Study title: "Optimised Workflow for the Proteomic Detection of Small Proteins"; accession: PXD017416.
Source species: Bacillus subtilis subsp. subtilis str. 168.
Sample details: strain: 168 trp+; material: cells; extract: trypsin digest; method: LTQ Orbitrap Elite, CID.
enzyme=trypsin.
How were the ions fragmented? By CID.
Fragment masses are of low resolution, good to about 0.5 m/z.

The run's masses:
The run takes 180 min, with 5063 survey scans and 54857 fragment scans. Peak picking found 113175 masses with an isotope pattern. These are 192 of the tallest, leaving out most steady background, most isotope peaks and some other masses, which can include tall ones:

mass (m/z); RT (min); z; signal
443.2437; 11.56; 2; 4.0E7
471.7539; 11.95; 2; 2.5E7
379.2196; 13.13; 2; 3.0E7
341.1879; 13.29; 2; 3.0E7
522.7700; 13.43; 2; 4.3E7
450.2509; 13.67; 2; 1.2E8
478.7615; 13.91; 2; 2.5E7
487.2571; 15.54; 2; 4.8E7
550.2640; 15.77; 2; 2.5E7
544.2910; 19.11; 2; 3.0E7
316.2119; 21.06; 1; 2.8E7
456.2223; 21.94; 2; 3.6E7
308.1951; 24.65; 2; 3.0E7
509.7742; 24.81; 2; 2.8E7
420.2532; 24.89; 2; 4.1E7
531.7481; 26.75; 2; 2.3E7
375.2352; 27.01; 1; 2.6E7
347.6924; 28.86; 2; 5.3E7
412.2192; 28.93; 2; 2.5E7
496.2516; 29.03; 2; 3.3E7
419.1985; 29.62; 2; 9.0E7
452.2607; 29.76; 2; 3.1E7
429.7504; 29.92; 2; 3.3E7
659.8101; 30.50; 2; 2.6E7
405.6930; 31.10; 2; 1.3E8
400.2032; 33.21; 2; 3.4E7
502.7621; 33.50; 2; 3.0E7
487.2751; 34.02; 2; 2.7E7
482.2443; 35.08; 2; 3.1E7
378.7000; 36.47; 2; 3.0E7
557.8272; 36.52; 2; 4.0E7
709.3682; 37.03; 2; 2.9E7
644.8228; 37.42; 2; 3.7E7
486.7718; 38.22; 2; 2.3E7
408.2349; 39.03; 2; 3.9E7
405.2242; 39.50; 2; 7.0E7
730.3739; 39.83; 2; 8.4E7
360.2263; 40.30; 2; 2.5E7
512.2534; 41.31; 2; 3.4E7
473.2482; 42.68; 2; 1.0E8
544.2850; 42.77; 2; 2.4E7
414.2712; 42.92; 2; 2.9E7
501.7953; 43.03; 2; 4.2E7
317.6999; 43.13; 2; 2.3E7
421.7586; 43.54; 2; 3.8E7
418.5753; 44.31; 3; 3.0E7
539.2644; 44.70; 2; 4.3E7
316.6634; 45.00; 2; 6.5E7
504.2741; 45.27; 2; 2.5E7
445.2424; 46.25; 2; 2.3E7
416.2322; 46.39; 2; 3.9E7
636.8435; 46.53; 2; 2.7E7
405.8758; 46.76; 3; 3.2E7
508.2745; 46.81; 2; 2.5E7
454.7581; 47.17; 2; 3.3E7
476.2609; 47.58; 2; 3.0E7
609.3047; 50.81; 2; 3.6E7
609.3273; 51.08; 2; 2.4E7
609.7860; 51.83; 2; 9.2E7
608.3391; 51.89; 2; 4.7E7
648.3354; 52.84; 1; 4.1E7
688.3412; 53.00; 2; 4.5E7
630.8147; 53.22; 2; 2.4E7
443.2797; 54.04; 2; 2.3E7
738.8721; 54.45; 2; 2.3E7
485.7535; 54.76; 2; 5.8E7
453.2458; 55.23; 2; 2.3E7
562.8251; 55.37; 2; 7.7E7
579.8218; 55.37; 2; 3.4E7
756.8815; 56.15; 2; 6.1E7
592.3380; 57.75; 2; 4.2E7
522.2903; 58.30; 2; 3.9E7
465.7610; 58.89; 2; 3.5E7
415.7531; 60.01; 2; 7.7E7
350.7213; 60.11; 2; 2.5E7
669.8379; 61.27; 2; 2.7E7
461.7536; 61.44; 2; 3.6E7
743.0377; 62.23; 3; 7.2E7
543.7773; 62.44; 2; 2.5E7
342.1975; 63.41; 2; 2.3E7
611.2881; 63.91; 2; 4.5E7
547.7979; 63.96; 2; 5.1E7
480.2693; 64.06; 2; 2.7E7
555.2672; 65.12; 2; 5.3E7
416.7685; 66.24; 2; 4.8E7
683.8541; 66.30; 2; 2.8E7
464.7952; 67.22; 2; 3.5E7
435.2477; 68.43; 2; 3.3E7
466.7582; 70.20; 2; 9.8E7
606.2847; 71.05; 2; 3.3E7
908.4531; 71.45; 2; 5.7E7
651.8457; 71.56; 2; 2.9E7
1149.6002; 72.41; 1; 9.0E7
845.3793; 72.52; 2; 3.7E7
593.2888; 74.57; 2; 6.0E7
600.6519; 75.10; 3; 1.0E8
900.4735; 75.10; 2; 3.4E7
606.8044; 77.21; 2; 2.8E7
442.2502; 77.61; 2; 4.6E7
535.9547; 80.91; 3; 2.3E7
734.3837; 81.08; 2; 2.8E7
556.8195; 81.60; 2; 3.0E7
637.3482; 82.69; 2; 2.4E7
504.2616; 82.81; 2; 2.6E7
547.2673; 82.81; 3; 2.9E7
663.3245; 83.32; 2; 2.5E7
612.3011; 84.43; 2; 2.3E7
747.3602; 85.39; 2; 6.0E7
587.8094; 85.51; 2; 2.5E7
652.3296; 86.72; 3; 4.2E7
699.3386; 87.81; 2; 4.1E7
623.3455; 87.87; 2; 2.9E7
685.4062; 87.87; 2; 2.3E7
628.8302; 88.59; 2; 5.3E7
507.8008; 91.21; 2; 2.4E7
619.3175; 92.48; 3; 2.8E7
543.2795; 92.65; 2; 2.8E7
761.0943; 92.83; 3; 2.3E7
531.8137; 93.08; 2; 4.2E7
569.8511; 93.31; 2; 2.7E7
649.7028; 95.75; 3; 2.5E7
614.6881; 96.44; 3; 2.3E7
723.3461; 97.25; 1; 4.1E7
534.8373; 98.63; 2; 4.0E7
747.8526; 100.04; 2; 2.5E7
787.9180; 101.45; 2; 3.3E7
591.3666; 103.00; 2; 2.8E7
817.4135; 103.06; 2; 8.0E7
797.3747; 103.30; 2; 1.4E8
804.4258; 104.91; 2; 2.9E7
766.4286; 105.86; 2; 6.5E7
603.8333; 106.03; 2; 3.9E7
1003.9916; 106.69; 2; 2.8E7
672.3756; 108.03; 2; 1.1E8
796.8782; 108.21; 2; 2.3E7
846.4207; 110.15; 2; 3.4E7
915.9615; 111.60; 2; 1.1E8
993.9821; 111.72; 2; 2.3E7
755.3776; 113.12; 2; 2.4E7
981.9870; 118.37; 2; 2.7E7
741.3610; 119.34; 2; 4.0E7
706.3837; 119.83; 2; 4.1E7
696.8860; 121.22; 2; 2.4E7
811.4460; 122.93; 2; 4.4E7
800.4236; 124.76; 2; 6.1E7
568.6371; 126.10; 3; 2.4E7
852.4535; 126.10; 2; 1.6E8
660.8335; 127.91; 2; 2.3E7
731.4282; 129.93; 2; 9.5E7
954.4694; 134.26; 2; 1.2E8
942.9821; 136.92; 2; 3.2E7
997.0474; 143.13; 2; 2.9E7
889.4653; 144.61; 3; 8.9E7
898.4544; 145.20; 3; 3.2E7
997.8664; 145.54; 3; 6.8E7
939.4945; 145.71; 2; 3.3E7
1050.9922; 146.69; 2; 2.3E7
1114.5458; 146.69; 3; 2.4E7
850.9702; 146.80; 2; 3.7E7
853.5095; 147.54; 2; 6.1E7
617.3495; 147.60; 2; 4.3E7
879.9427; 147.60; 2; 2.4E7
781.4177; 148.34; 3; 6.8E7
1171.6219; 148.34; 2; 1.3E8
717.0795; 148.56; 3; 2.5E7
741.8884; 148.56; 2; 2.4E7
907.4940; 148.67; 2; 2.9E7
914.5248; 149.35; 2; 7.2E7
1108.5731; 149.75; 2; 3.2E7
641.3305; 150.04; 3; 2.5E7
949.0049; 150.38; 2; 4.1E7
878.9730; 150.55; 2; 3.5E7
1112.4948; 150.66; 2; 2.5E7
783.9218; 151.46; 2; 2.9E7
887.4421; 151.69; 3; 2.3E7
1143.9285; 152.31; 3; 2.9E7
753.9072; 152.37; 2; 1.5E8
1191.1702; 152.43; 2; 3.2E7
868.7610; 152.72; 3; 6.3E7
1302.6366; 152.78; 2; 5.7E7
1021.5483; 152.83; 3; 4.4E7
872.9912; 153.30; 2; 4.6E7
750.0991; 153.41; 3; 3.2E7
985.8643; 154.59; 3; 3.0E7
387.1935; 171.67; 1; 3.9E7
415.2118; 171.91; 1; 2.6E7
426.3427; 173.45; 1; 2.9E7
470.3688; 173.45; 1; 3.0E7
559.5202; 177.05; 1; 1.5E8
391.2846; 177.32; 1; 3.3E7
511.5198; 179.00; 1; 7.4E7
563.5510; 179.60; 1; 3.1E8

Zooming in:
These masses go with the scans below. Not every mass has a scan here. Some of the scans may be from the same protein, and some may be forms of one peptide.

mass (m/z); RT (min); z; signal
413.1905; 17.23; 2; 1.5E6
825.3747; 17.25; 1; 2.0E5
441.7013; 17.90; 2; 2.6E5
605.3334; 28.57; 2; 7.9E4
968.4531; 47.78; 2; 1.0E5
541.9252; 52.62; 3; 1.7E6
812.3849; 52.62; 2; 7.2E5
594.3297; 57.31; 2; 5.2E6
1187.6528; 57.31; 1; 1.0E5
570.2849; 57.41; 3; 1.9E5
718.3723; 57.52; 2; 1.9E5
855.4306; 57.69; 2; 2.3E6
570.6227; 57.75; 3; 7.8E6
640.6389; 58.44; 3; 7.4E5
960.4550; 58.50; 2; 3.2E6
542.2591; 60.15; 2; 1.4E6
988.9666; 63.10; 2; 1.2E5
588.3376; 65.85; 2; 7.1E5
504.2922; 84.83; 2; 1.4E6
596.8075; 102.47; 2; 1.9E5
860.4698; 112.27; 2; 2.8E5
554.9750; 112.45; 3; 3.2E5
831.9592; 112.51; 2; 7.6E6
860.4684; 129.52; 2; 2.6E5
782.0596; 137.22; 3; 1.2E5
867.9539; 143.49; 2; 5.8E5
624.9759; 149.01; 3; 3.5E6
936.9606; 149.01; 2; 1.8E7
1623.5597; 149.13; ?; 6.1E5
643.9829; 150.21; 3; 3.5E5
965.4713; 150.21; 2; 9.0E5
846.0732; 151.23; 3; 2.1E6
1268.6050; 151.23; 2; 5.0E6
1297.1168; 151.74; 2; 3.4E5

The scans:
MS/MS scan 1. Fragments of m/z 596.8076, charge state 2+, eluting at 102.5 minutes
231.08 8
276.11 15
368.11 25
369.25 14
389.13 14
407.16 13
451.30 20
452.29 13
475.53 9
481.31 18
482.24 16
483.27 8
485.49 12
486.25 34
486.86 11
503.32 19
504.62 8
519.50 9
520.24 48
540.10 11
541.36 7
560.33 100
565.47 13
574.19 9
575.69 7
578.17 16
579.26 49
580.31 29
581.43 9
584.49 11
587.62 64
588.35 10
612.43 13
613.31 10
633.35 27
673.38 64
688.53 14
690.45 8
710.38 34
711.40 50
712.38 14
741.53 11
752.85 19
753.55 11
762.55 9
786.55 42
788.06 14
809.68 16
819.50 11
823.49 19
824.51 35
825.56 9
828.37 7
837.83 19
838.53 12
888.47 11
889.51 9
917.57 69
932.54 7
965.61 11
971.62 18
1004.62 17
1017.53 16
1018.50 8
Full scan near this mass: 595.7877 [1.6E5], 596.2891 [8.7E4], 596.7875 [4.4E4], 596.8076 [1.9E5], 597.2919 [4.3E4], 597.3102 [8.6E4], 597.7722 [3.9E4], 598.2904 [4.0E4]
Interpreted peaks: 503.32 (y4); 560.33 (y5 +G); 673.38 (y6 +I); 786.55 (y7 +L); 917.57 (y8 +M); 1004.62 (y9 +S); 276.11 (b2 +[Carbamidomethyl]-MS); 407.16 (b3 +M); 520.24 (b4 +L); 633.35 (b5 +I); 690.45 (b6 +G); 819.50 (b7 +E); 932.54 (b8 +L); 486.25 (y4-NH3); 389.13 (b3-H2O); 587.62 (precursor-H2O++)
Possible peptides:
#1 [Carbamidomethyl]-MSMLIGELNK, 0.80
#2 M[Carbamidomethyl]SMLIGELNK, 0.10
These differ only in where the modification sits.

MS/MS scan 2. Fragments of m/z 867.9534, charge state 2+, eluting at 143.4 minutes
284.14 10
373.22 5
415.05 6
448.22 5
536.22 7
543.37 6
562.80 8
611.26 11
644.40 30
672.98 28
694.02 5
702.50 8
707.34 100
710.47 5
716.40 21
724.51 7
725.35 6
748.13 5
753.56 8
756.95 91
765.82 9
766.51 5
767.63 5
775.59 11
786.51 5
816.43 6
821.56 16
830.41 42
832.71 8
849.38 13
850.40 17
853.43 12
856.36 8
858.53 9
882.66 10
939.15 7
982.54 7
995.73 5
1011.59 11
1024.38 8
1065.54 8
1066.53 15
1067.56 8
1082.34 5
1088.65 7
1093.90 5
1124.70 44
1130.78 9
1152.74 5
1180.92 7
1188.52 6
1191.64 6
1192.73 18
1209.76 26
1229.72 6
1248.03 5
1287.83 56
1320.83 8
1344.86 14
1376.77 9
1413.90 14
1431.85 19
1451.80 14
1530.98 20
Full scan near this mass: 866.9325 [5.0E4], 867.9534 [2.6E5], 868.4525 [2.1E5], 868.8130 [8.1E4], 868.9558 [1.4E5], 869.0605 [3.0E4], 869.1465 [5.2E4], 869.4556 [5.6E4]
Interpreted peaks: 448.22 (y5); 611.26 (y6 +Y); 724.51 (y7 +L); 853.43 (y8 +E); 982.54 (y9 +E); 1192.73 (y11 +PL); 1320.83 (y12 +K); 1451.80 (y13 +M); 284.14 (b2 +[Carbamidomethyl]-II); 543.37 (b4 +MK); 753.56 (b6 +PL); 882.66 (b7 +E); 1011.59 (b8 +E); 1124.70 (b9 +L); 1287.83 (b10 +Y); 644.40 (b10++); 1344.86 (b11 +G); 672.98 (b11++); 1431.85 (b12 +S); 716.40 (b12++); 1530.98 (b13 +V); 830.41 (b14++ +E); 373.22 (y4-H2O); 1413.90 (b12-H2O); 756.95 (b13-H2O++)
Possible peptides:
#1 [Carbamidomethyl]-IIMKPLEELYGSVEG, 0.65

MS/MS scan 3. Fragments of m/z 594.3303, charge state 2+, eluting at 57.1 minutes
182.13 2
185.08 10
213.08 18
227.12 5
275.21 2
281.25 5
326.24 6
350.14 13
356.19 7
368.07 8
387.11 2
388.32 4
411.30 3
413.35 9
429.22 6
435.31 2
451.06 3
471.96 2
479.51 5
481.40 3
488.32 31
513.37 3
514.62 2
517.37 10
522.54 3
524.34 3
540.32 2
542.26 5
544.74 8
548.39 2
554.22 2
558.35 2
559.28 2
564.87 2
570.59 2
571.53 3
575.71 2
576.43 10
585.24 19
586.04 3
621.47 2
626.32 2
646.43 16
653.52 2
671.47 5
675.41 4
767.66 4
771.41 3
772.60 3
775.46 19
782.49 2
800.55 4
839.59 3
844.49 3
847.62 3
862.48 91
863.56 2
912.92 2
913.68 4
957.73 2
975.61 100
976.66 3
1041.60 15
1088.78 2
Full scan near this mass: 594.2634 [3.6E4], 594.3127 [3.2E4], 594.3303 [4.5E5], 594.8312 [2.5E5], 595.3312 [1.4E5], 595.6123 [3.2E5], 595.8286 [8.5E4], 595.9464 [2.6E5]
Interpreted peaks: 275.21 (y2 +QK); 388.32 (y3 +I); 517.37 (y4 +E); 646.43 (y5 +E); 775.46 (y6 +E); 862.48 (y7 +S); 975.61 (y8 +I); 488.32 (y8++); 1088.78 (y9 +L); 544.74 (y9++); 213.08 (b2 +VL); 326.24 (b3 +I); 413.35 (b4 +S); 542.26 (b5 +E); 671.47 (b6 +E); 800.55 (b7 +E); 913.68 (b8 +I); 1041.60 (b9 +Q); 844.49 (y7-H2O); 524.34 (b5-H2O); 653.52 (b6-H2O); 782.49 (b7-H2O); 185.08 (a2); 585.24 (precursor-H2O++); 863.56 (y7 isotope); 976.66 (y8 isotope)
Possible peptides:
#1 VLISEEEIQK, 0.99

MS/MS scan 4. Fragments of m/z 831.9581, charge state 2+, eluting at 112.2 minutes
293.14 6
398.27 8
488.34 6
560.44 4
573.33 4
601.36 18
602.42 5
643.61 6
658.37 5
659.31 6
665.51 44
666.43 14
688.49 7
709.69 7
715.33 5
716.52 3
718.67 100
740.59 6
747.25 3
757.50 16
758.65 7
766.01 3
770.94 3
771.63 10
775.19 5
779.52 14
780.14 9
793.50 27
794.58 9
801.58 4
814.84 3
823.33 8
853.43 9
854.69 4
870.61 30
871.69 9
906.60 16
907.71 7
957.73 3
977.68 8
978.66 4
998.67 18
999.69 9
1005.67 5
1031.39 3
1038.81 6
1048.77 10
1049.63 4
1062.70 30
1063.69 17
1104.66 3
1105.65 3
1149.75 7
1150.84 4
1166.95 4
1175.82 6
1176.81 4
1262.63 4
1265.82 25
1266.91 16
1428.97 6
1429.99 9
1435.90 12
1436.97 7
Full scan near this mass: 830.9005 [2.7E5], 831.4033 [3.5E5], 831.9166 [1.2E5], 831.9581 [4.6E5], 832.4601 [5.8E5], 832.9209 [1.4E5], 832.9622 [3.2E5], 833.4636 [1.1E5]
Interpreted peaks: 398.27 (y3 +YES); 665.51 (y6 +PAV); 793.50 (y7 +K); 906.60 (y8 +L); 1005.67 (y9 +V); 1062.70 (y10 +G); 1175.82 (y11 +I); 1435.90 (y13 +PY); 718.67 (y13++); 775.19 (y14++ +L); 488.34 (b4); 601.36 (b5 +I); 658.37 (b6 +G); 757.50 (b7 +V); 870.61 (b8 +L); 998.67 (b9 +K); 1265.82 (b12 +PAV); 1428.97 (b13 +Y); 779.52 (b14++ +E); 740.59 (b7-NH3); 1149.75 (b11-NH3); 602.42 (b5 isotope); 666.43 (y6 isotope); 758.65 (b7 isotope); 794.58 (y7 isotope); 871.69 (b8 isotope); 907.71 (y8 isotope); 999.69 (b9 isotope); 1063.69 (y10 isotope); 1150.84 (b11-NH3 isotope); 1176.81 (y11 isotope); 1266.91 (b12 isotope); 1436.97 (y13 isotope)
Possible peptides:
#1 NLPYIGVLKPAVYES, 0.99

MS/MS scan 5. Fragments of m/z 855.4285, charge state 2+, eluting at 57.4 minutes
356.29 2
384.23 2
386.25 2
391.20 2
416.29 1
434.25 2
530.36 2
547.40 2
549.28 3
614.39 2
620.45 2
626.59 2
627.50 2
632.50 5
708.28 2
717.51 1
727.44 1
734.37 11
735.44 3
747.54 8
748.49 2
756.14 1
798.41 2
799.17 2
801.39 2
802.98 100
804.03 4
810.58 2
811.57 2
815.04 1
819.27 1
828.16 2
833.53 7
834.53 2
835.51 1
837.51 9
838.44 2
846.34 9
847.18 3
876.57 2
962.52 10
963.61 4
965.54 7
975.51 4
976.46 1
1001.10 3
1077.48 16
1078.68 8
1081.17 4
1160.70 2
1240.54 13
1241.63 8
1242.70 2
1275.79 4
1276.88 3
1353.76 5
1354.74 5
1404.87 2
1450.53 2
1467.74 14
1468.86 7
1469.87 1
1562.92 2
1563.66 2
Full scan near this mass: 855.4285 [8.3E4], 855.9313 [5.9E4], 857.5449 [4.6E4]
Interpreted peaks: 434.25 (y4); 549.28 (y5 +D); 734.37 (y7 +NA); 833.53 (y8 +V); 962.52 (y9 +E); 1077.48 (y10 +D); 1240.54 (y11 +Y); 1353.76 (y12 +L); 1467.74 (y13 +N); 632.50 (b5); 747.54 (b6 +D); 975.51 (b8 +EV); 1160.70 (b10 +NA); 1275.79 (b11 +D); 846.34 (precursor-H2O++); 735.44 (y7 isotope); 748.49 (b6 isotope); 834.53 (y8 isotope); 963.61 (y9 isotope); 976.46 (b8 isotope); 1078.68 (y10 isotope); 1241.63 (y11 isotope); 1276.88 (b11 isotope); 1354.74 (y12 isotope); 1468.86 (y13 isotope)
Possible peptides:
#1 LKNLYDEVNADESAK at M+1, 0.99

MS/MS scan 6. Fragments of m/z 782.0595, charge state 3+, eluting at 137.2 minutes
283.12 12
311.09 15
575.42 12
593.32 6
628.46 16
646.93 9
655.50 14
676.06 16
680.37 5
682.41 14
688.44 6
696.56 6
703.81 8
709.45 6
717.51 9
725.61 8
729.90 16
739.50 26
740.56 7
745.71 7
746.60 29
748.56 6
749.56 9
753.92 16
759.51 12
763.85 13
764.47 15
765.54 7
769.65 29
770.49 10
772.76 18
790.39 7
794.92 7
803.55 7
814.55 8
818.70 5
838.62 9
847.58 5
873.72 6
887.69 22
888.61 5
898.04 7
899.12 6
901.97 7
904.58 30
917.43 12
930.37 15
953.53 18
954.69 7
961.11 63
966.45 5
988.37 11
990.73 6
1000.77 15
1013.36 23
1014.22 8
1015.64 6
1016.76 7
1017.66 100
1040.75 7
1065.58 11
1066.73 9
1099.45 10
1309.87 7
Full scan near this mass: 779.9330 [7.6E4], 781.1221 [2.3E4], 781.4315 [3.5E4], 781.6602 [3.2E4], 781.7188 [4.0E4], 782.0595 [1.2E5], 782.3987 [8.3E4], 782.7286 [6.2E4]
Interpreted peaks: 739.50 (y7); 953.53 (y9 +DV); 725.61 (y13++); 847.58 (y15++ +DE); 904.58 (y16++ +N); 961.11 (y17++ +I); 1017.66 (y18++ +I); 311.09 (b2 +FY); 646.93 (b10++); 696.56 (b11++ +V); 753.92 (b12++ +D); 803.55 (b13++ +V); 748.56 (b6-H2O); 283.12 (a2); 838.62 (y8 or y15-H2O++); 1099.45 (y19++ or b19++); 740.56 (y7 isotope); 954.69 (y9 isotope)
Possible peptides:
#1 FYIINDELHFVDVPGYGFAK, 0.98

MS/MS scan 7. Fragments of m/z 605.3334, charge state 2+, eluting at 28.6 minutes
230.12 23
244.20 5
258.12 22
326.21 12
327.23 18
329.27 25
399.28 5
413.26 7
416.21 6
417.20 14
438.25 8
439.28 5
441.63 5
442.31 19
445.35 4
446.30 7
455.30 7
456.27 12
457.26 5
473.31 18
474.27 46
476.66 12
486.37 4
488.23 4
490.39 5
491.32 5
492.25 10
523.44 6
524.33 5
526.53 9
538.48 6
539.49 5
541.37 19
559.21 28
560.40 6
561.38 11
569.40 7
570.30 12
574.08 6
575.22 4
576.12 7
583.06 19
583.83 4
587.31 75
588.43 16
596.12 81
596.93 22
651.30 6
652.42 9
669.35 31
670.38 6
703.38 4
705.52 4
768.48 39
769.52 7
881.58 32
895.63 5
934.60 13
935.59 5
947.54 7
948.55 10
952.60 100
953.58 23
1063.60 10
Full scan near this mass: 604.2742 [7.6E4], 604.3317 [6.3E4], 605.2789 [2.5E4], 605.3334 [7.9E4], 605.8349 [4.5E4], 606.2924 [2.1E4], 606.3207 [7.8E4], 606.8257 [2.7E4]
Interpreted peaks: 413.26 (y3 +HEK); 669.35 (y5 +QQ); 768.48 (y6 +V); 881.58 (y7 +L); 952.60 (y8 +A); 526.53 (y9++ +V); 258.12 (b2 +[Carbamidomethyl]-TV); 329.27 (b3 +A); 442.31 (b4 +L); 934.60 (b8); 1063.60 (b9 +E); 651.30 (y5-H2O); 326.21 (y5-H2O++); 523.44 (b5-H2O); 230.12 (a2); 541.37 (y4 or b5); 652.42 (b6-NH3 or y5-NH3); 596.12 (precursor-H2O++); 670.38 (y5 isotope); 953.58 (y8 isotope)
Possible peptides:
#1 [Carbamidomethyl]-TVALVQQHEK, 0.80

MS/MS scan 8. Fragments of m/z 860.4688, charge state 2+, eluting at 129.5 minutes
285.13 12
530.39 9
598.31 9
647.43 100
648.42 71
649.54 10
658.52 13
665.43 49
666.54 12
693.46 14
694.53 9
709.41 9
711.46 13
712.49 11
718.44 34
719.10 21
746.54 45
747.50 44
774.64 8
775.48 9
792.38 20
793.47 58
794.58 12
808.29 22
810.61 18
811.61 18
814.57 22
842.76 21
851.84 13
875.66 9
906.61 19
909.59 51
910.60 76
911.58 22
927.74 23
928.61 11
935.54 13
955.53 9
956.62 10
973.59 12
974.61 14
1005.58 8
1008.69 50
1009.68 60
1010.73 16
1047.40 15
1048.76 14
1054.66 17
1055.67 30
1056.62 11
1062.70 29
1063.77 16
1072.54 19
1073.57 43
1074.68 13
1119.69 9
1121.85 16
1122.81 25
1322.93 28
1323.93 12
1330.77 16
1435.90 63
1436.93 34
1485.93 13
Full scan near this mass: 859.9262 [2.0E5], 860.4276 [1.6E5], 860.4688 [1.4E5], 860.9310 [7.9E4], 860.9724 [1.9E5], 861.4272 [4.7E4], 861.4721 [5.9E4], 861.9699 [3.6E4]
Compared with scan 4, the neutral mass is about 57.02 Da heavier. The peaks in common include scan 4's y6, y7, y8, y9, y10, y13 and y13++. Moved by the same mass: that scan's b5 to 658.52, b7 to 814.57, b8 to 927.74, b9 to 1055.67, b12 to 1322.93.
Interpreted peaks: 665.43 (y6); 793.47 (y7 +K); 906.61 (y8 +L); 1005.58 (y9 +V); 1062.70 (y10 +G); 1435.90 (y13 +PYI); 718.44 (y13++); 774.64 (y14++ +L); 285.13 (b2 +[Carbamidomethyl]-NL); 658.52 (b5 +PYI); 814.57 (b7 +GV); 927.74 (b8 +L); 1055.67 (b9 +K); 1322.93 (b12 +PAV); 1485.93 (b13 +Y); 808.29 (b14++ +E); 647.43 (y6-H2O); 909.59 (b8-H2O); 910.60 (b8-NH3); 851.84 (precursor-H2O++); 666.54 (y6 isotope); 794.58 (y7 isotope); 911.58 (b8-NH3 isotope); 928.61 (b8 isotope); 1056.62 (b9 isotope); 1063.77 (y10 isotope); 1323.93 (b12 isotope); 1436.93 (y13 isotope)
Possible peptides:
#1 [Carbamidomethyl]-NLPYIGVLKPAVYES, 0.90

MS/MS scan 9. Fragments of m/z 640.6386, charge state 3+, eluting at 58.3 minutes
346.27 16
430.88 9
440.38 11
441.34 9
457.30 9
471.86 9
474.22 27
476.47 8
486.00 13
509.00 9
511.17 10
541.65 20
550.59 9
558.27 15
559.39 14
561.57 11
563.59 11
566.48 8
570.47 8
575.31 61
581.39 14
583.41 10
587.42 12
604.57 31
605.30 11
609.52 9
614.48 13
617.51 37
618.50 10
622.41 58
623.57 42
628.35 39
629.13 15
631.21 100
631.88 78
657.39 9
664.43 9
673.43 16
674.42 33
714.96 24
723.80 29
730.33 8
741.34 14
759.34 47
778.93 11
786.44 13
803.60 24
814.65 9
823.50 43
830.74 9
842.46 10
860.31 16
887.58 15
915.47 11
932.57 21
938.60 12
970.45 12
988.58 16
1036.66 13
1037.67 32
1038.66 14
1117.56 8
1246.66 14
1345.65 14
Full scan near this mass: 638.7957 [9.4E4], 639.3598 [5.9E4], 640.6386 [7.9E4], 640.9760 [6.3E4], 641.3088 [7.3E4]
Interpreted peaks: 346.27 (y3 +AQK); 474.22 (y4 +Q); 575.31 (y5 +T); 674.42 (y6 +V); 803.60 (y7 +E); 932.57 (y8 +E); 581.39 (y10++ +TQ); 759.34 (b7); 860.31 (b8 +T); 430.88 (b8++); 988.58 (b9 +Q); 1117.56 (b10 +E); 1246.66 (b11 +E); 1345.65 (b12 +V); 673.43 (b12++); 723.80 (b13++ +T); 823.50 (b15++ +QA); 457.30 (y4-NH3); 558.27 (y5-NH3); 657.39 (y6-NH3); 628.35 (b6-H2O); 741.34 (b7-H2O); 970.45 (b9-H2O); 486.00 (b9-H2O++); 664.43 (b12-H2O++); 714.96 (b13-H2O++); 778.93 (b14-H2O++); 786.44 (y7-NH3 or y14-H2O++); 887.58 (b16++ or y16-H2O++)
Possible peptides:
#1 QMAGEEITQEEVTQAQK, 0.99

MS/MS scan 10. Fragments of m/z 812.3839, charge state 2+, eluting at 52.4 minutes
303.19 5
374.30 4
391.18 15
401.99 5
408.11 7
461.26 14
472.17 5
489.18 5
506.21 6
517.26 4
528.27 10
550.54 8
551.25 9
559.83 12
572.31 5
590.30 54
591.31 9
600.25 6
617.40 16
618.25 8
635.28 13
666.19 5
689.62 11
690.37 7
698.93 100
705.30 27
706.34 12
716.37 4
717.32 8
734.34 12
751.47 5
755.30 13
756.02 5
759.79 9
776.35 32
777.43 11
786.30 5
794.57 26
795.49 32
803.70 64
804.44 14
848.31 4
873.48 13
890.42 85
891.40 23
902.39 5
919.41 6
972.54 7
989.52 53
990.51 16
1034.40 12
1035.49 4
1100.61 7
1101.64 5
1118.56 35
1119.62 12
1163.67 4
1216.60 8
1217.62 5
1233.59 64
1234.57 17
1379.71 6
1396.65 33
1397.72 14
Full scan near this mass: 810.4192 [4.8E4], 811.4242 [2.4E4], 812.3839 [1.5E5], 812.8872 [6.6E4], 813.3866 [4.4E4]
Interpreted peaks: 303.19 (y2 +KR); 461.26 (y4 +SA); 590.30 (y5 +E); 705.30 (y6 +D); 776.35 (y7 +A); 890.42 (y8 +N); 989.52 (y9 +V); 1118.56 (y10 +E); 559.83 (y10++); 1233.59 (y11 +D); 617.40 (y11++); 1396.65 (y12 +Y); 698.93 (y12++); 755.30 (y13++ +L); 391.18 (b3 +NLY); 506.21 (b4 +D); 635.28 (b5 +E); 734.34 (b6 +V); 848.31 (b7 +N); 919.41 (b8 +A); 1034.40 (b9 +D); 1163.67 (b10 +E); 572.31 (y5-H2O); 873.48 (y8-NH3); 972.54 (y9-NH3); 1100.61 (y10-H2O); 1216.60 (y11-NH3); 1379.71 (y12-NH3); 489.18 (b4-NH3); 716.37 (b6-H2O); 717.32 (b6-NH3); 902.39 (b8-NH3); 803.70 (precursor-H2O++); 591.31 (y5 isotope); 777.43 (y7 isotope); 891.40 (y8 isotope); 990.51 (y9 isotope); 1035.49 (b9 isotope); 1101.64 (y10-H2O isotope); 1119.62 (y10 isotope); 1217.62 (y11-NH3 isotope); 1234.57 (y11 isotope); 1397.72 (y12 isotope)
Possible peptides:
#1 NLYDEVNADESAKR, 0.99

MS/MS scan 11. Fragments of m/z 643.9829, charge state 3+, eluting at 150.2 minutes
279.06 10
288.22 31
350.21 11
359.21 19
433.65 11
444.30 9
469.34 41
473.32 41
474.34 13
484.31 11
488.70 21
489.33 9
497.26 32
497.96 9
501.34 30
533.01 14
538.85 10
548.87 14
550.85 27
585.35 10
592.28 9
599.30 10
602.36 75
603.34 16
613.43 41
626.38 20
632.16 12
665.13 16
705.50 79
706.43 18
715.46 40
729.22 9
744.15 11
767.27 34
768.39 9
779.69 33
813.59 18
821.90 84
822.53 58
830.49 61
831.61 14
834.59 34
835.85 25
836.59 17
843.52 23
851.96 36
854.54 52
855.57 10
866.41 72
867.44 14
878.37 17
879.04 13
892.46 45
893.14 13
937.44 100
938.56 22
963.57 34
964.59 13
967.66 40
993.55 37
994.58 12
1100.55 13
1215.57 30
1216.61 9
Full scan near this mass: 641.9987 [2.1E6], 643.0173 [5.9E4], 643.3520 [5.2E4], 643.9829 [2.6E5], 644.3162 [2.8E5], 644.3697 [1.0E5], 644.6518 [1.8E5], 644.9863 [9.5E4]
Interpreted peaks: 288.22 (y2 +LR); 359.21 (y3 +A); 473.32 (y4 +N); 602.36 (y5 +E); 715.46 (y6 +L); 830.49 (y7 +D); 993.55 (y8 +Y); 497.26 (y8++); 533.01 (y9++ +A); 851.96 (y14++); 489.33 (b4); 767.27 (b6 +YD); 866.41 (b7 +V); 937.44 (b8 +A); 469.34 (b8++); 1100.55 (b9 +Y); 550.85 (b9++); 1215.57 (b10 +D); 665.13 (b11++ +L); 729.22 (b12++ +E); 821.90 (b14++ +NA); 878.37 (b15++ +L); 585.35 (y5-NH3); 599.30 (b10-H2O++); 474.34 (y4 isotope); 603.34 (y5 isotope); 768.39 (b6 isotope); 831.61 (y7 isotope); 867.44 (b7 isotope); 938.56 (b8 isotope); 994.58 (y8 isotope); 1216.61 (b10 isotope)
Possible peptides:
#1 [Carbamidomethyl]-AVNFYDVAYDLENALR, 0.60

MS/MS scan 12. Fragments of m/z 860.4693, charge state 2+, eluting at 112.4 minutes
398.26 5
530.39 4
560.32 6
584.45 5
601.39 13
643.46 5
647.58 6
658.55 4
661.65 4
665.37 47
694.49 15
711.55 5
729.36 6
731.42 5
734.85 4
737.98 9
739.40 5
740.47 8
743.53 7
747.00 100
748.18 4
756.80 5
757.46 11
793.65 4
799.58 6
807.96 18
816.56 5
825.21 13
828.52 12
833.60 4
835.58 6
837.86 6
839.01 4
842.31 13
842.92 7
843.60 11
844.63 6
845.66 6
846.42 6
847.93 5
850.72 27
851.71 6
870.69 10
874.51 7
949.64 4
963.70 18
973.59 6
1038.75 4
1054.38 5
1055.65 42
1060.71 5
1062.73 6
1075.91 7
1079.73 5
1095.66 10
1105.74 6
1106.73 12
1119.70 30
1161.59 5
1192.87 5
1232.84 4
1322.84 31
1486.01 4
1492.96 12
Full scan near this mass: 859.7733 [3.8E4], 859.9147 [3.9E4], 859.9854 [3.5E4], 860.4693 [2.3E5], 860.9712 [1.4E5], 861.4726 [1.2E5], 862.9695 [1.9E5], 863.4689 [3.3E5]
Same precursor as scan 8, but 17 min earlier. A modification may sit on another residue here, which would move the fragments between the two sites. Recurring here: that scan's b9, b12, b13, b14++ and y6.
Interpreted peaks: 398.26 (y3 +YES); 665.37 (y6 +PAV); 963.70 (y8 +LK[Carbamidomethyl]); 1062.73 (y9 +V); 1119.70 (y10 +G); 1232.84 (y11 +I); 1492.96 (y13 +PY); 747.00 (y13++); 601.39 (b5); 658.55 (b6 +G); 757.46 (b7 +V); 870.69 (b8 +L); 1055.65 (b9 +K[Carbamidomethyl]); 1322.84 (b12 +PAV); 1486.01 (b13 +Y); 807.96 (b14++ +E); 737.98 (y13-H2O++); 584.45 (b5-NH3); 739.40 (b7-H2O); 740.47 (b7-NH3); 1038.75 (b9-NH3)
Possible peptides:
#1 NLPYIGVLK[Carbamidomethyl]PAVYES, 0.90

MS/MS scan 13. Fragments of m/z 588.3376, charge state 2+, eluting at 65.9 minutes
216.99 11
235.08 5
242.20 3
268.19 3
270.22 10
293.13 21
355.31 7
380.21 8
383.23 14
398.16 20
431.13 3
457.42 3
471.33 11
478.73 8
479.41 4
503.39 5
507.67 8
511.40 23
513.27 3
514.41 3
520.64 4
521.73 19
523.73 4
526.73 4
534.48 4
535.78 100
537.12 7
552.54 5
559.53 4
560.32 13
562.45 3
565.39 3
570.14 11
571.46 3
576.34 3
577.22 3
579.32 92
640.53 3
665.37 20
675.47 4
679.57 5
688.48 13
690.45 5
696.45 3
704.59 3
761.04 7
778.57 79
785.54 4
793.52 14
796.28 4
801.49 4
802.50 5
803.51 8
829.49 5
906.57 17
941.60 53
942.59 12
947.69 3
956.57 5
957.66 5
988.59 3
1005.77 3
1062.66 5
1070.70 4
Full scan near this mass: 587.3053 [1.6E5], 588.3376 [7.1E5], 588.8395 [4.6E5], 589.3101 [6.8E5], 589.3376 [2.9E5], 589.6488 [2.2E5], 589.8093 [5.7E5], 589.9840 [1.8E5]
Compared with scan 4, this peptide measures about 487.24 Da lighter. The peaks in common include that scan's y3, y6, y7, y8 and y10. Moved by the same mass: scan 4's b7 to 270.22 (b3 here), b8 to 383.23 (b4 here), b9 to 511.40 (b5 here), b12 to 778.57 (b8 here), b13 to 941.60 (b9 here).
Interpreted peaks: 235.08 (y2 +ES); 398.16 (y3 +Y); 665.37 (y6 +PAV); 793.52 (y7 +K); 906.57 (y8 +L); 503.39 (y9++ +V); 1062.66 (y10 +G); 270.22 (b3 +IGV); 383.23 (b4 +L); 511.40 (b5 +K); 679.57 (b7 +PA); 778.57 (b8 +V); 941.60 (b9 +Y); 471.33 (b9++); 1070.70 (b10 +E); 535.78 (b10++); 380.21 (y3-H2O); 988.59 (y9-NH3); 242.20 (a3); 355.31 (a4); 579.32 (precursor-H2O++); 942.59 (b9 isotope)
Possible peptides:
#1 IGVLKPAVYES, 0.99

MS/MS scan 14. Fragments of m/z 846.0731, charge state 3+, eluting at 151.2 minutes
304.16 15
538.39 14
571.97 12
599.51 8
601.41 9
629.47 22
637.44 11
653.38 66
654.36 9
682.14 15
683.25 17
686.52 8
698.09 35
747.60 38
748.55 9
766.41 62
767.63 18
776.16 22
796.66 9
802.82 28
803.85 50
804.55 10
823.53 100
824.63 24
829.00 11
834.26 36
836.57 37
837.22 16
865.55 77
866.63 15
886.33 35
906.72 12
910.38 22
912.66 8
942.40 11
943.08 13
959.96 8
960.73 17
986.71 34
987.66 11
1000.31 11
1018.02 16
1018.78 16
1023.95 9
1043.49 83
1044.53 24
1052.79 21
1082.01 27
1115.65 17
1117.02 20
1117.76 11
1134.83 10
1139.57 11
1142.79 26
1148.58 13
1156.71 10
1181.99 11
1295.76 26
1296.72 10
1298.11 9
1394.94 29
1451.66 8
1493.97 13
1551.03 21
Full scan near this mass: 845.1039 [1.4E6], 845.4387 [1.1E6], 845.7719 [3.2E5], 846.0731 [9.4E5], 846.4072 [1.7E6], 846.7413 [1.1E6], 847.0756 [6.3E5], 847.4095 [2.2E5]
Interpreted peaks: 304.16 (y2 +ER); 538.39 (y4 +YA); 653.38 (y5 +D); 823.53 (y7 +GL); 986.71 (y8 +Y); 1043.49 (y9 +G); 1142.79 (y10 +V); 571.97 (y10++); 836.57 (y15++); 1023.95 (y18++ +FEV); 1052.79 (y19++ +G); 637.44 (b6); 865.55 (b8 +EV); 1148.58 (b11 +PDA); 1295.76 (b12 +F); 1394.94 (b13 +V); 698.09 (b13++); 1493.97 (b14 +V); 747.60 (b14++); 1551.03 (b15 +G); 776.16 (b15++); 1000.31 (b19++); 1082.01 (b20++ +Y); 1117.02 (b21++ +A); 1181.99 (b22++ +E); 766.41 (y6 or b7); 886.33 (y16++ or b17++); 654.36 (y5 isotope); 824.63 (y7 isotope); 866.63 (b8 isotope); 987.66 (y8 isotope); 1044.53 (y9 isotope); 1296.72 (b12 isotope)
Possible peptides:
#1 ADFVGFEVPDAFVVGYGLDYAER, 0.99

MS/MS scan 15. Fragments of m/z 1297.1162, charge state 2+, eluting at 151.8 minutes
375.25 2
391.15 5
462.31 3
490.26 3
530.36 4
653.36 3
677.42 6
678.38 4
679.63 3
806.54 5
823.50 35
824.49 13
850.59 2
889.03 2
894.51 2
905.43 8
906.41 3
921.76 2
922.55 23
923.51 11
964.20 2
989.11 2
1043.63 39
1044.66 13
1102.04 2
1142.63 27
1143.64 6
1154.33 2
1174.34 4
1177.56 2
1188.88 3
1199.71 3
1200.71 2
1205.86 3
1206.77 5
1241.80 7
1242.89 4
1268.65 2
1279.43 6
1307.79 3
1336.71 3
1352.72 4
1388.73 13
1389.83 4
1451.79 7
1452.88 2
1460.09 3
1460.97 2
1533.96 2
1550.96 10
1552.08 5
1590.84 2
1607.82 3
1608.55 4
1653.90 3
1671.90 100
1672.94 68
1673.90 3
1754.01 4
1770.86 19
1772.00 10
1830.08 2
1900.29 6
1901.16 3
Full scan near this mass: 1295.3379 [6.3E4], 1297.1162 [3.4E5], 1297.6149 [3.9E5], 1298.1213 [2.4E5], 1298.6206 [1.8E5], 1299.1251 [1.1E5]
Compared with scan 14, the neutral mass is about 57.02 Da heavier. Recurring here: scan 14's y5, y9 and y10. Shifted by that mass: that scan's b8 to 922.55, b11 to 1205.86, b12 to 1352.72, b13 to 1451.79, b14 to 1550.96.
Interpreted peaks: 375.25 (y3 +AER); 653.36 (y5 +DY); 1043.63 (y9); 1142.63 (y10 +V); 1241.80 (y11 +V); 1388.73 (y12 +F); 1671.90 (y15 +PDA); 391.15 (b3 +[Carbamidomethyl]-ADF); 490.26 (b4 +V); 922.55 (b8); 1205.86 (b11 +PDA); 1352.72 (b12 +F); 1451.79 (b13 +V); 1550.96 (b14 +V); 1607.82 (b15 +G); 1653.90 (y15-H2O); 462.31 (a4); 894.51 (a8); 1177.56 (a11); 823.50 (y7 or b7); 1770.86 (b16 or y16); 923.51 (b8 isotope); 1044.66 (y9 isotope); 1143.64 (y10 isotope); 1242.89 (y11 isotope); 1389.83 (y12 isotope); 1452.88 (b13 isotope); 1552.08 (b14 isotope); 1672.94 (y15 isotope)
Possible peptides:
#1 [Carbamidomethyl]-ADFVGFEVPDAFVVGYGLDYAER, 0.60
#2 AD[Carbamidomethyl]FVGFEVPDAFVVGYGLDYAER, 0.05
These differ only in where the modification sits.

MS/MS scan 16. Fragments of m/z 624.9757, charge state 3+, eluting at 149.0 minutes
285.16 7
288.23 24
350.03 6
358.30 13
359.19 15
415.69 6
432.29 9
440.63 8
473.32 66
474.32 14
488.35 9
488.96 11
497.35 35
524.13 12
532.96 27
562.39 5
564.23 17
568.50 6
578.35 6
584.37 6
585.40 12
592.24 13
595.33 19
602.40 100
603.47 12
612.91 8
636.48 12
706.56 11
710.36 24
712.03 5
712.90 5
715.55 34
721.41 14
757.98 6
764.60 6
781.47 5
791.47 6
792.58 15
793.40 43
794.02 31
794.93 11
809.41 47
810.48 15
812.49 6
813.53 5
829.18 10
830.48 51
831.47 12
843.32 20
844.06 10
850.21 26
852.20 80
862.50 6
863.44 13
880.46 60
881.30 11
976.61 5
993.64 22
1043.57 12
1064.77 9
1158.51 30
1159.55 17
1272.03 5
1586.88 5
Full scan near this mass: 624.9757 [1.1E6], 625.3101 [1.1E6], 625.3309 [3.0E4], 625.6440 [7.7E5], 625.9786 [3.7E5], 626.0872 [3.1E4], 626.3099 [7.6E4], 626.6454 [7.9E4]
Interpreted peaks: 288.23 (y2 +LR); 359.19 (y3 +A); 473.32 (y4 +N); 602.40 (y5 +E); 715.55 (y6 +L); 358.30 (y6++); 830.48 (y7 +D); 415.69 (y7++); 993.64 (y8 +Y); 497.35 (y8++); 532.96 (y9++ +A); 721.41 (y12++ +YDV); 852.20 (y14++ +NF); 285.16 (b3 +AVN); 432.29 (b4 +F); 595.33 (b5 +Y); 710.36 (b6 +D); 809.41 (b7 +V); 880.46 (b8 +A); 440.63 (b8++); 1043.57 (b9 +Y); 1158.51 (b10 +D); 636.48 (b11++ +L); 757.98 (b13++ +EN); 793.40 (b14++ +A); 850.21 (b15++ +L); 584.37 (y5-H2O); 585.40 (y5-NH3); 812.49 (y7-H2O); 488.35 (y8-H2O++); 578.35 (b5-NH3); 791.47 (b7-H2O); 862.50 (b8-H2O); 863.44 (b8-NH3); 781.47 (a7); 474.32 (y4 isotope); 603.47 (y5 isotope); 810.48 (b7 isotope); 831.47 (y7 isotope); 881.30 (b8 isotope); 1159.55 (b10 isotope)
Possible peptides:
#1 AVNFYDVAYDLENALR, 0.99

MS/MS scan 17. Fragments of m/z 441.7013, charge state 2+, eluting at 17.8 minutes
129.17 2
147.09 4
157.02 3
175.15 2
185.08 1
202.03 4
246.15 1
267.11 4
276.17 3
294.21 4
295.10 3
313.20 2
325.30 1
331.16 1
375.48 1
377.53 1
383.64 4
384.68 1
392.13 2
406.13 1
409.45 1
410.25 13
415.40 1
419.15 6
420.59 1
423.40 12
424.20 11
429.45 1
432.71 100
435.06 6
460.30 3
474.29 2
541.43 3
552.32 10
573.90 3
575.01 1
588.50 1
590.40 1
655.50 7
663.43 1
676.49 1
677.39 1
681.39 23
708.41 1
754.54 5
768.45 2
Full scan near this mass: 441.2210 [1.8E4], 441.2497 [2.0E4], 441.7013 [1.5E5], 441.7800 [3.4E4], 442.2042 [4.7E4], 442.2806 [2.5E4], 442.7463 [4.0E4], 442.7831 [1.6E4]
Interpreted peaks: 276.17 (y2 +TR); 423.40 (y3 +F); 552.32 (y4 +E); 681.39 (y5 +E); 202.03 (b2 +[Carbamidomethyl]-GS); 460.30 (b4 +EE); 157.02 (y1-H2O); 432.71 (precursor-H2O++)
Possible peptides:
#1 [Carbamidomethyl]-GSEEFTR, 0.85

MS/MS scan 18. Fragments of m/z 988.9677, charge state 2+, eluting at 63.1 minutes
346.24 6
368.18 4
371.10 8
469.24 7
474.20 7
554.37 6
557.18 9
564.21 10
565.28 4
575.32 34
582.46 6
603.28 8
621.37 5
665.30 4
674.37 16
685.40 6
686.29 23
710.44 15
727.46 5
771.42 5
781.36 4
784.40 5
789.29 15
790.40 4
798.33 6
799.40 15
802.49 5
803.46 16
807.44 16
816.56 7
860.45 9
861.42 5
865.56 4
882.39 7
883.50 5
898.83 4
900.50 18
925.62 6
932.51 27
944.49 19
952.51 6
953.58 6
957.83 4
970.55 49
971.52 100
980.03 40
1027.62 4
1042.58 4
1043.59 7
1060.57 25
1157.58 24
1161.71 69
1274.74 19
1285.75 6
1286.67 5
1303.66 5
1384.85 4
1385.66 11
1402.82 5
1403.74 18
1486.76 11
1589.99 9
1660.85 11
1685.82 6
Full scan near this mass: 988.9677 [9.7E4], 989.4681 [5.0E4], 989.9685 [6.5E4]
Interpreted peaks: 346.24 (y3 +AQK); 474.20 (y4 +Q); 575.32 (y5 +T); 674.37 (y6 +V); 803.46 (y7 +E); 932.51 (y8 +E); 1060.57 (y9 +Q); 1161.71 (y10 +T); 1274.74 (y11 +I); 1403.74 (y12 +E); 1589.99 (y14 +GE); 1660.85 (y15 +A); 1303.66 (b11); 1042.58 (y9-H2O); 1043.59 (y9-NH3); 371.10 (b3-NH3); 557.18 (b5-NH3); 685.40 (b6-H2O); 686.29 (b6-NH3); 798.33 (b7-H2O); 799.40 (b7-NH3); 900.50 (b8-NH3); 1027.62 (b9-H2O); 1157.58 (b10-NH3); 1385.66 (b12-NH3); 1486.76 (b13-NH3); 1685.82 (b15-NH3); 980.03 (precursor-H2O++)
Possible peptides:
#1 QM[Carbamidomethyl]AGEEITQEEVTQAQK, 0.25
#2 [Carbamidomethyl]-QMAGEEITQEEVTQAQK, 0.20
#3 QMAGE[Carbamidomethyl]EITQEEVTQAQK, 0.05
These differ only in where the modification sits.

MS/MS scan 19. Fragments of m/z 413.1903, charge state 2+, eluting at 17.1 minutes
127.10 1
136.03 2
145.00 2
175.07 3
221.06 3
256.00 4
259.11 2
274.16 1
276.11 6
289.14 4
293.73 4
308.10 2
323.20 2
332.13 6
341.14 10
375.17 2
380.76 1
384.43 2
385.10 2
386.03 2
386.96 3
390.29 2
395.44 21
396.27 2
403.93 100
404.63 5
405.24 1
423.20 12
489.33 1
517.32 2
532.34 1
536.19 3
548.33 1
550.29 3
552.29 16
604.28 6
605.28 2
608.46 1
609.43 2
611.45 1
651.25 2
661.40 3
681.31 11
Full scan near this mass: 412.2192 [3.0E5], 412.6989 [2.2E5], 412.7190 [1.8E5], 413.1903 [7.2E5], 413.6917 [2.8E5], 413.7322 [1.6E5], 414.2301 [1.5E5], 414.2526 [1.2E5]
Relative to scan 17, the neutral mass is about 57.02 Da lighter. The peaks in common include scan 17's y2, y3, y4 and y5. Moved by the same mass: that scan's b2 to 145.00.
Interpreted peaks: 175.07 (y1 +R); 276.11 (y2 +T); 423.20 (y3 +F); 552.29 (y4 +E); 681.31 (y5 +E); 341.14 (y5++); 145.00 (b2 +GS); 550.29 (b5 +EEF); 332.13 (y5-H2O++); 256.00 (b3-H2O); 385.10 (b4-H2O); 403.93 (precursor-H2O++)
Possible peptides:
#1 GSEEFTR, 0.99

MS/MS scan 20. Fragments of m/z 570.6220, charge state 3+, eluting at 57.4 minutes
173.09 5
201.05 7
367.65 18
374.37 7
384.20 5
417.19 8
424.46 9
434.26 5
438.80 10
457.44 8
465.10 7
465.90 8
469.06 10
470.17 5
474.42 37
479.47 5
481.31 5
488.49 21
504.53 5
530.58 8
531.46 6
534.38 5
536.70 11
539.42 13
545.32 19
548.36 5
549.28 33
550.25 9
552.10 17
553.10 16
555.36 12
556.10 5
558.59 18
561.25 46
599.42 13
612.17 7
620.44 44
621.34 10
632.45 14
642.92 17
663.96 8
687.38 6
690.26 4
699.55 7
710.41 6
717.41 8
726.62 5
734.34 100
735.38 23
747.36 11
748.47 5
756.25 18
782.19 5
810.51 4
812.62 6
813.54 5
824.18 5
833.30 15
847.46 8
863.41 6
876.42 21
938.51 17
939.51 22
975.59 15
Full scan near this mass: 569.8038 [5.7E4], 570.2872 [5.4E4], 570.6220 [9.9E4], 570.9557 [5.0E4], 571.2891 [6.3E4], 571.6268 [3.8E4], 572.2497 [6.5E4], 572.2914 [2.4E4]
Interpreted peaks: 434.26 (y4); 549.28 (y5 +D); 620.44 (y6 +A); 367.65 (y7++ +N); 833.30 (y8 +V); 539.42 (y10++ +DE); 632.45 (b5); 747.36 (b6 +D); 374.37 (b6++); 876.42 (b7 +E); 438.80 (b7++); 975.59 (b8 +V); 488.49 (b8++); 545.32 (b9++ +N); 417.19 (y8++ or y4-NH3); 734.34 (y7 or y13++); 550.25 (y5 isotope); 621.34 (y6 isotope); 748.47 (b6 isotope)
Possible peptides:
#1 LKNLYDEVNADESAK at M+1, 0.90

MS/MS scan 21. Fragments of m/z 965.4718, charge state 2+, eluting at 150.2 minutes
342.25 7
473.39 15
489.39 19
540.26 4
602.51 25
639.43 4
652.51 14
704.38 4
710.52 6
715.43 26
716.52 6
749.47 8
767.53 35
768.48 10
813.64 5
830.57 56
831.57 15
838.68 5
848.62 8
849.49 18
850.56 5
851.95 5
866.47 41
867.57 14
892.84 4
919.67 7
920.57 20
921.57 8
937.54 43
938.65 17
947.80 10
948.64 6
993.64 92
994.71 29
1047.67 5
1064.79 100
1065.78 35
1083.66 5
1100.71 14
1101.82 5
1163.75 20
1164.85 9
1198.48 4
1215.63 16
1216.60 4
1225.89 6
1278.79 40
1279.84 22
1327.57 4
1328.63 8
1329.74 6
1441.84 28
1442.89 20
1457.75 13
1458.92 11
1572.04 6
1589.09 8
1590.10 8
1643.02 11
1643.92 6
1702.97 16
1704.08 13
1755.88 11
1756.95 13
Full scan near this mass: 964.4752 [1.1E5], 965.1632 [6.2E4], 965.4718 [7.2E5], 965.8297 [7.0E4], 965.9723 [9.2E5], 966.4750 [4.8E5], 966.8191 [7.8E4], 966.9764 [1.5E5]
Compared with scan 16, the neutral mass is about 57.02 Da heavier. Recurring here: that scan's y4, y5, y6, y7, y8 and y14++. Moved by the same mass: that scan's b4 to 489.39, b5 to 652.51, b6 to 767.53, b7 to 866.47, b8 to 937.54.
Interpreted peaks: 473.39 (y4); 602.51 (y5 +E); 715.43 (y6 +L); 830.57 (y7 +D); 993.64 (y8 +Y); 1064.79 (y9 +A); 1163.75 (y10 +V); 1278.79 (y11 +D); 1441.84 (y12 +Y); 1589.09 (y13 +F); 1702.97 (y14 +N); 851.95 (y14++); 489.39 (b4); 652.51 (b5 +Y); 767.53 (b6 +D); 866.47 (b7 +V); 937.54 (b8 +A); 1100.71 (b9 +Y); 1215.63 (b10 +D); 1328.63 (b11 +L); 1457.75 (b12 +E); 1755.88 (b15 +NAL); 813.64 (y7-NH3); 1047.67 (y9-NH3); 749.47 (b6-H2O); 848.62 (b7-H2O); 849.49 (b7-NH3); 919.67 (b8-H2O); 920.57 (b8-NH3); 1083.66 (b9-NH3); 838.68 (a7); 716.52 (y6 isotope); 768.48 (b6 isotope); 831.57 (y7 isotope); 850.56 (b7-NH3 isotope); 867.57 (b7 isotope); 921.57 (b8-NH3 isotope); 938.65 (b8 isotope); 994.71 (y8 isotope); 1065.78 (y9 isotope); 1101.82 (b9 isotope); 1164.85 (y10 isotope); 1216.60 (b10 isotope); 1279.84 (y11 isotope); 1329.74 (b11 isotope); 1442.89 (y12 isotope); 1458.92 (b12 isotope); 1590.10 (y13 isotope); 1704.08 (y14 isotope); 1756.95 (b15 isotope)
Possible peptides:
#1 [Carbamidomethyl]-AVNFYDVAYDLENALR, 0.70

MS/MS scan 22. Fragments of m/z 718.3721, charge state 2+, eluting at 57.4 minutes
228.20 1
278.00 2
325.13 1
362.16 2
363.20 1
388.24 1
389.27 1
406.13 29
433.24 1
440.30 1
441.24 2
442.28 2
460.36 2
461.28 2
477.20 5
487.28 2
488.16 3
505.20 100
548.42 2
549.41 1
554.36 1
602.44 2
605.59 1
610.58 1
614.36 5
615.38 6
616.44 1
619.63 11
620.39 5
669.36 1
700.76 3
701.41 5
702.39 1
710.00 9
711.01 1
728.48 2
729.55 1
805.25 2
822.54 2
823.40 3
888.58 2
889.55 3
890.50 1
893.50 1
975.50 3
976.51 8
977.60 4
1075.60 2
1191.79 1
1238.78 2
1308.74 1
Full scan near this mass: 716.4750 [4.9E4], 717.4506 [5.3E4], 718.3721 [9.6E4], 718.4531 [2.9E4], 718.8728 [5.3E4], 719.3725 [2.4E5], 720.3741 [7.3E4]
Interpreted peaks: 460.36 (y4); 614.36 (y6 +PG); 888.58 (y8 +C[Carbamidomethyl]N); 975.50 (y9 +S); 488.16 (y9++); 619.63 (y11++ +YV); 362.16 (b3 +VVY); 461.28 (b4 +V); 822.54 (b7 +SC[Carbamidomethyl]N); 976.51 (b9 +PG); 442.28 (y4-H2O); 977.60 (b9 isotope)
Possible peptides:
#1 VVYVSC[Carbamidomethyl]NPGTLAR, 0.99

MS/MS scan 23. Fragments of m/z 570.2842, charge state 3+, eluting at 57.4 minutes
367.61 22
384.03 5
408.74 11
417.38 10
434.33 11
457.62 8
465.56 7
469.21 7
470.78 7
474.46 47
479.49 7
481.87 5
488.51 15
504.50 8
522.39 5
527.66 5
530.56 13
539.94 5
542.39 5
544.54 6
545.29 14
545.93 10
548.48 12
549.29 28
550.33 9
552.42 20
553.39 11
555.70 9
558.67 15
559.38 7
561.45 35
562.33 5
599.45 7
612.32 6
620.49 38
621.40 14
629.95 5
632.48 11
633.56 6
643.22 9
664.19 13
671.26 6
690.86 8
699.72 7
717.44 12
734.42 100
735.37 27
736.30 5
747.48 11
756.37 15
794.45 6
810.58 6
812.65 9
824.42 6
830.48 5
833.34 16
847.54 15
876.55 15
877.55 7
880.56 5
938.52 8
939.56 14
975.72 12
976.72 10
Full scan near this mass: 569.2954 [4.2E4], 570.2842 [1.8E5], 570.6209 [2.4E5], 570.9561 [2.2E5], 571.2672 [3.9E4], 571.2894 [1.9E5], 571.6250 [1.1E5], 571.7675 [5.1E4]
Interpreted peaks: 434.33 (y4); 549.29 (y5 +D); 620.49 (y6 +A); 367.61 (y7++ +N); 417.38 (y8++ +V); 481.87 (y9++ +E); 632.48 (b5); 747.48 (b6 +D); 876.55 (b7 +E); 975.72 (b8 +V); 488.51 (b8++); 545.29 (b9++ +N); 734.42 (y7 or y13++); 550.33 (y5 isotope); 621.40 (y6 isotope); 633.56 (b5 isotope); 877.55 (b7 isotope)
Possible peptides:
#1 LKNLYDEVNADESAK, 0.99

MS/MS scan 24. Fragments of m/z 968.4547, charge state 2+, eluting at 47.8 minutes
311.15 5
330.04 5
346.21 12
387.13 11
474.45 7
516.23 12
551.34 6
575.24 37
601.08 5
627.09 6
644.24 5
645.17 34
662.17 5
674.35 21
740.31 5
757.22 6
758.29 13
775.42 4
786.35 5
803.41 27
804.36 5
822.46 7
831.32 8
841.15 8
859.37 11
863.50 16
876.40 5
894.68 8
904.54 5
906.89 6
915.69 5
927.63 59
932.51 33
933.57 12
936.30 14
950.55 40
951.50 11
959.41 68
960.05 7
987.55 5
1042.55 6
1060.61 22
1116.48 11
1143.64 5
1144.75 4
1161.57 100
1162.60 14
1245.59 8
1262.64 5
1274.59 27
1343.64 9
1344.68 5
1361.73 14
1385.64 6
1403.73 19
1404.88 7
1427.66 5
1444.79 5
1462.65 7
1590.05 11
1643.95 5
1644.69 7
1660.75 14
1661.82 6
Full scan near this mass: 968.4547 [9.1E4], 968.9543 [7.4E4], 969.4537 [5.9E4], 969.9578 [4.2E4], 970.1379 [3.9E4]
Compared with scan 9, the neutral mass is about 16.00 Da heavier. Recurring here: scan 9's y3, y4, y5, y6, y7 and y8. Moved by the same mass: scan 9's b7 to 775.42, b8 to 876.40, b11 to 1262.64, b12 to 1361.73.
Interpreted peaks: 346.21 (y3 +AQK); 474.45 (y4 +Q); 575.24 (y5 +T); 674.35 (y6 +V); 803.41 (y7 +E); 932.51 (y8 +E); 1060.61 (y9 +Q); 1161.57 (y10 +T); 1274.59 (y11 +I); 1403.73 (y12 +E); 1660.75 (y15 +AGE); 904.54 (y16++ +M[Oxidation]); 662.17 (b6); 775.42 (b7 +I); 876.40 (b8 +T); 1262.64 (b11 +QEE); 1361.73 (b12 +V); 1462.65 (b13 +T); 1042.55 (y9-H2O); 1143.64 (y10-H2O); 1385.64 (y12-H2O); 330.04 (b3-NH3); 387.13 (b4-NH3); 516.23 (b5-NH3); 644.24 (b6-H2O); 645.17 (b6-NH3); 757.22 (b7-H2O); 758.29 (b7-NH3); 859.37 (b8-NH3); 987.55 (b9-NH3); 1116.48 (b10-NH3); 1245.59 (b11-NH3); 1343.64 (b12-H2O); 1644.69 (b15-NH3); 959.41 (precursor-H2O++); 804.36 (y7 isotope); 933.57 (y8 isotope); 1144.75 (y10-H2O isotope); 1162.60 (y10 isotope); 1404.88 (y12 isotope)
Possible peptides:
#1 QM[Oxidation]AGEEITQEEVTQAQK, 0.99

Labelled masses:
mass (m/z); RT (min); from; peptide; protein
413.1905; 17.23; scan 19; GSEEFTR; yheA
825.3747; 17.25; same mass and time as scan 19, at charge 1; GSEEFTR; yheA
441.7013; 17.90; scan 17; [Carbamidomethyl]-GSEEFTR; yheA
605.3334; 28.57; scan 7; [Carbamidomethyl]-TVALVQQHEK (uncertain); yheA, if the peptide is right
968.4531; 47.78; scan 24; QM[Oxidation]AGEEITQEEVTQAQK; yheA
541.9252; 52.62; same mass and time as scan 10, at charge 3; NLYDEVNADESAKR; yheA
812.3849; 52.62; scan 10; NLYDEVNADESAKR; yheA
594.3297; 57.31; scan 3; VLISEEEIQK; hprT
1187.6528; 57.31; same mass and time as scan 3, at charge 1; VLISEEEIQK; hprT
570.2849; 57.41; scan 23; LKNLYDEVNADESAK; yheA
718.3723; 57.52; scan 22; VVYVSC[Carbamidomethyl]NPGTLAR; rlmCD
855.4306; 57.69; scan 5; LKNLYDEVNADESAK at M+1; yheA
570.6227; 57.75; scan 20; LKNLYDEVNADESAK at M+1; yheA
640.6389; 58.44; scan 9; QMAGEEITQEEVTQAQK; yheA
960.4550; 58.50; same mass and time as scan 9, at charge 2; QMAGEEITQEEVTQAQK; yheA
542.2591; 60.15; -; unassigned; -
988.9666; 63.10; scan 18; QM[Carbamidomethyl]AGEEITQEEVTQAQK (only a guess); yheA, if the peptide is right
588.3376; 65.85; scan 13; IGVLKPAVYES; hprT
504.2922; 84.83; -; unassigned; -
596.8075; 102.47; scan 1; [Carbamidomethyl]-MSMLIGELNK (site uncertain); yheA
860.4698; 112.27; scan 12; NLPYIGVLK[Carbamidomethyl]PAVYES; hprT
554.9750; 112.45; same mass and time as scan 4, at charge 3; NLPYIGVLKPAVYES; hprT
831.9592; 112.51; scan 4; NLPYIGVLKPAVYES; hprT
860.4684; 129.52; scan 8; [Carbamidomethyl]-NLPYIGVLKPAVYES; hprT
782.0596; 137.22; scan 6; FYIINDELHFVDVPGYGFAK; engB
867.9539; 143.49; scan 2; [Carbamidomethyl]-IIMKPLEELYGSVEG (uncertain); yheA, if the peptide is right
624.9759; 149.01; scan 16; AVNFYDVAYDLENALR; yheA
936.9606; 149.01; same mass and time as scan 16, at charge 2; AVNFYDVAYDLENALR; yheA
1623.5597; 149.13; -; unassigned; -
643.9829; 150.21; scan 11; [Carbamidomethyl]-AVNFYDVAYDLENALR (uncertain); yheA, if the peptide is right
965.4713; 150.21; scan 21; [Carbamidomethyl]-AVNFYDVAYDLENALR (uncertain); yheA, if the peptide is right
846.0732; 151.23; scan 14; ADFVGFEVPDAFVVGYGLDYAER; hprT
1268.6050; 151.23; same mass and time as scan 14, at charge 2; ADFVGFEVPDAFVVGYGLDYAER; hprT
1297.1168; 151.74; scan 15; [Carbamidomethyl]-ADFVGFEVPDAFVVGYGLDYAER (uncertain); hprT, if the peptide is right

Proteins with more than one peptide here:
- Scans 1, 5, 9, 10, 16, 17, 19, 20, 23 and 24: 6 peptides of UPF0342 protein YheA (yheA, O07542). These scans cover residues 2-40, 56-72 and 93-102 of its 117 residues. Scans 2, 7, 11, 18 and 21 may belong here too.
- Scans 3, 4, 8, 12, 13 and 14: 4 peptides of Hypoxanthine-guanine phosphoribosyltransferase (hprT, P37472). These scans cover residues 9-18, 141-163 and 166-180 of its 180 residues. Scan 15 may belong here too.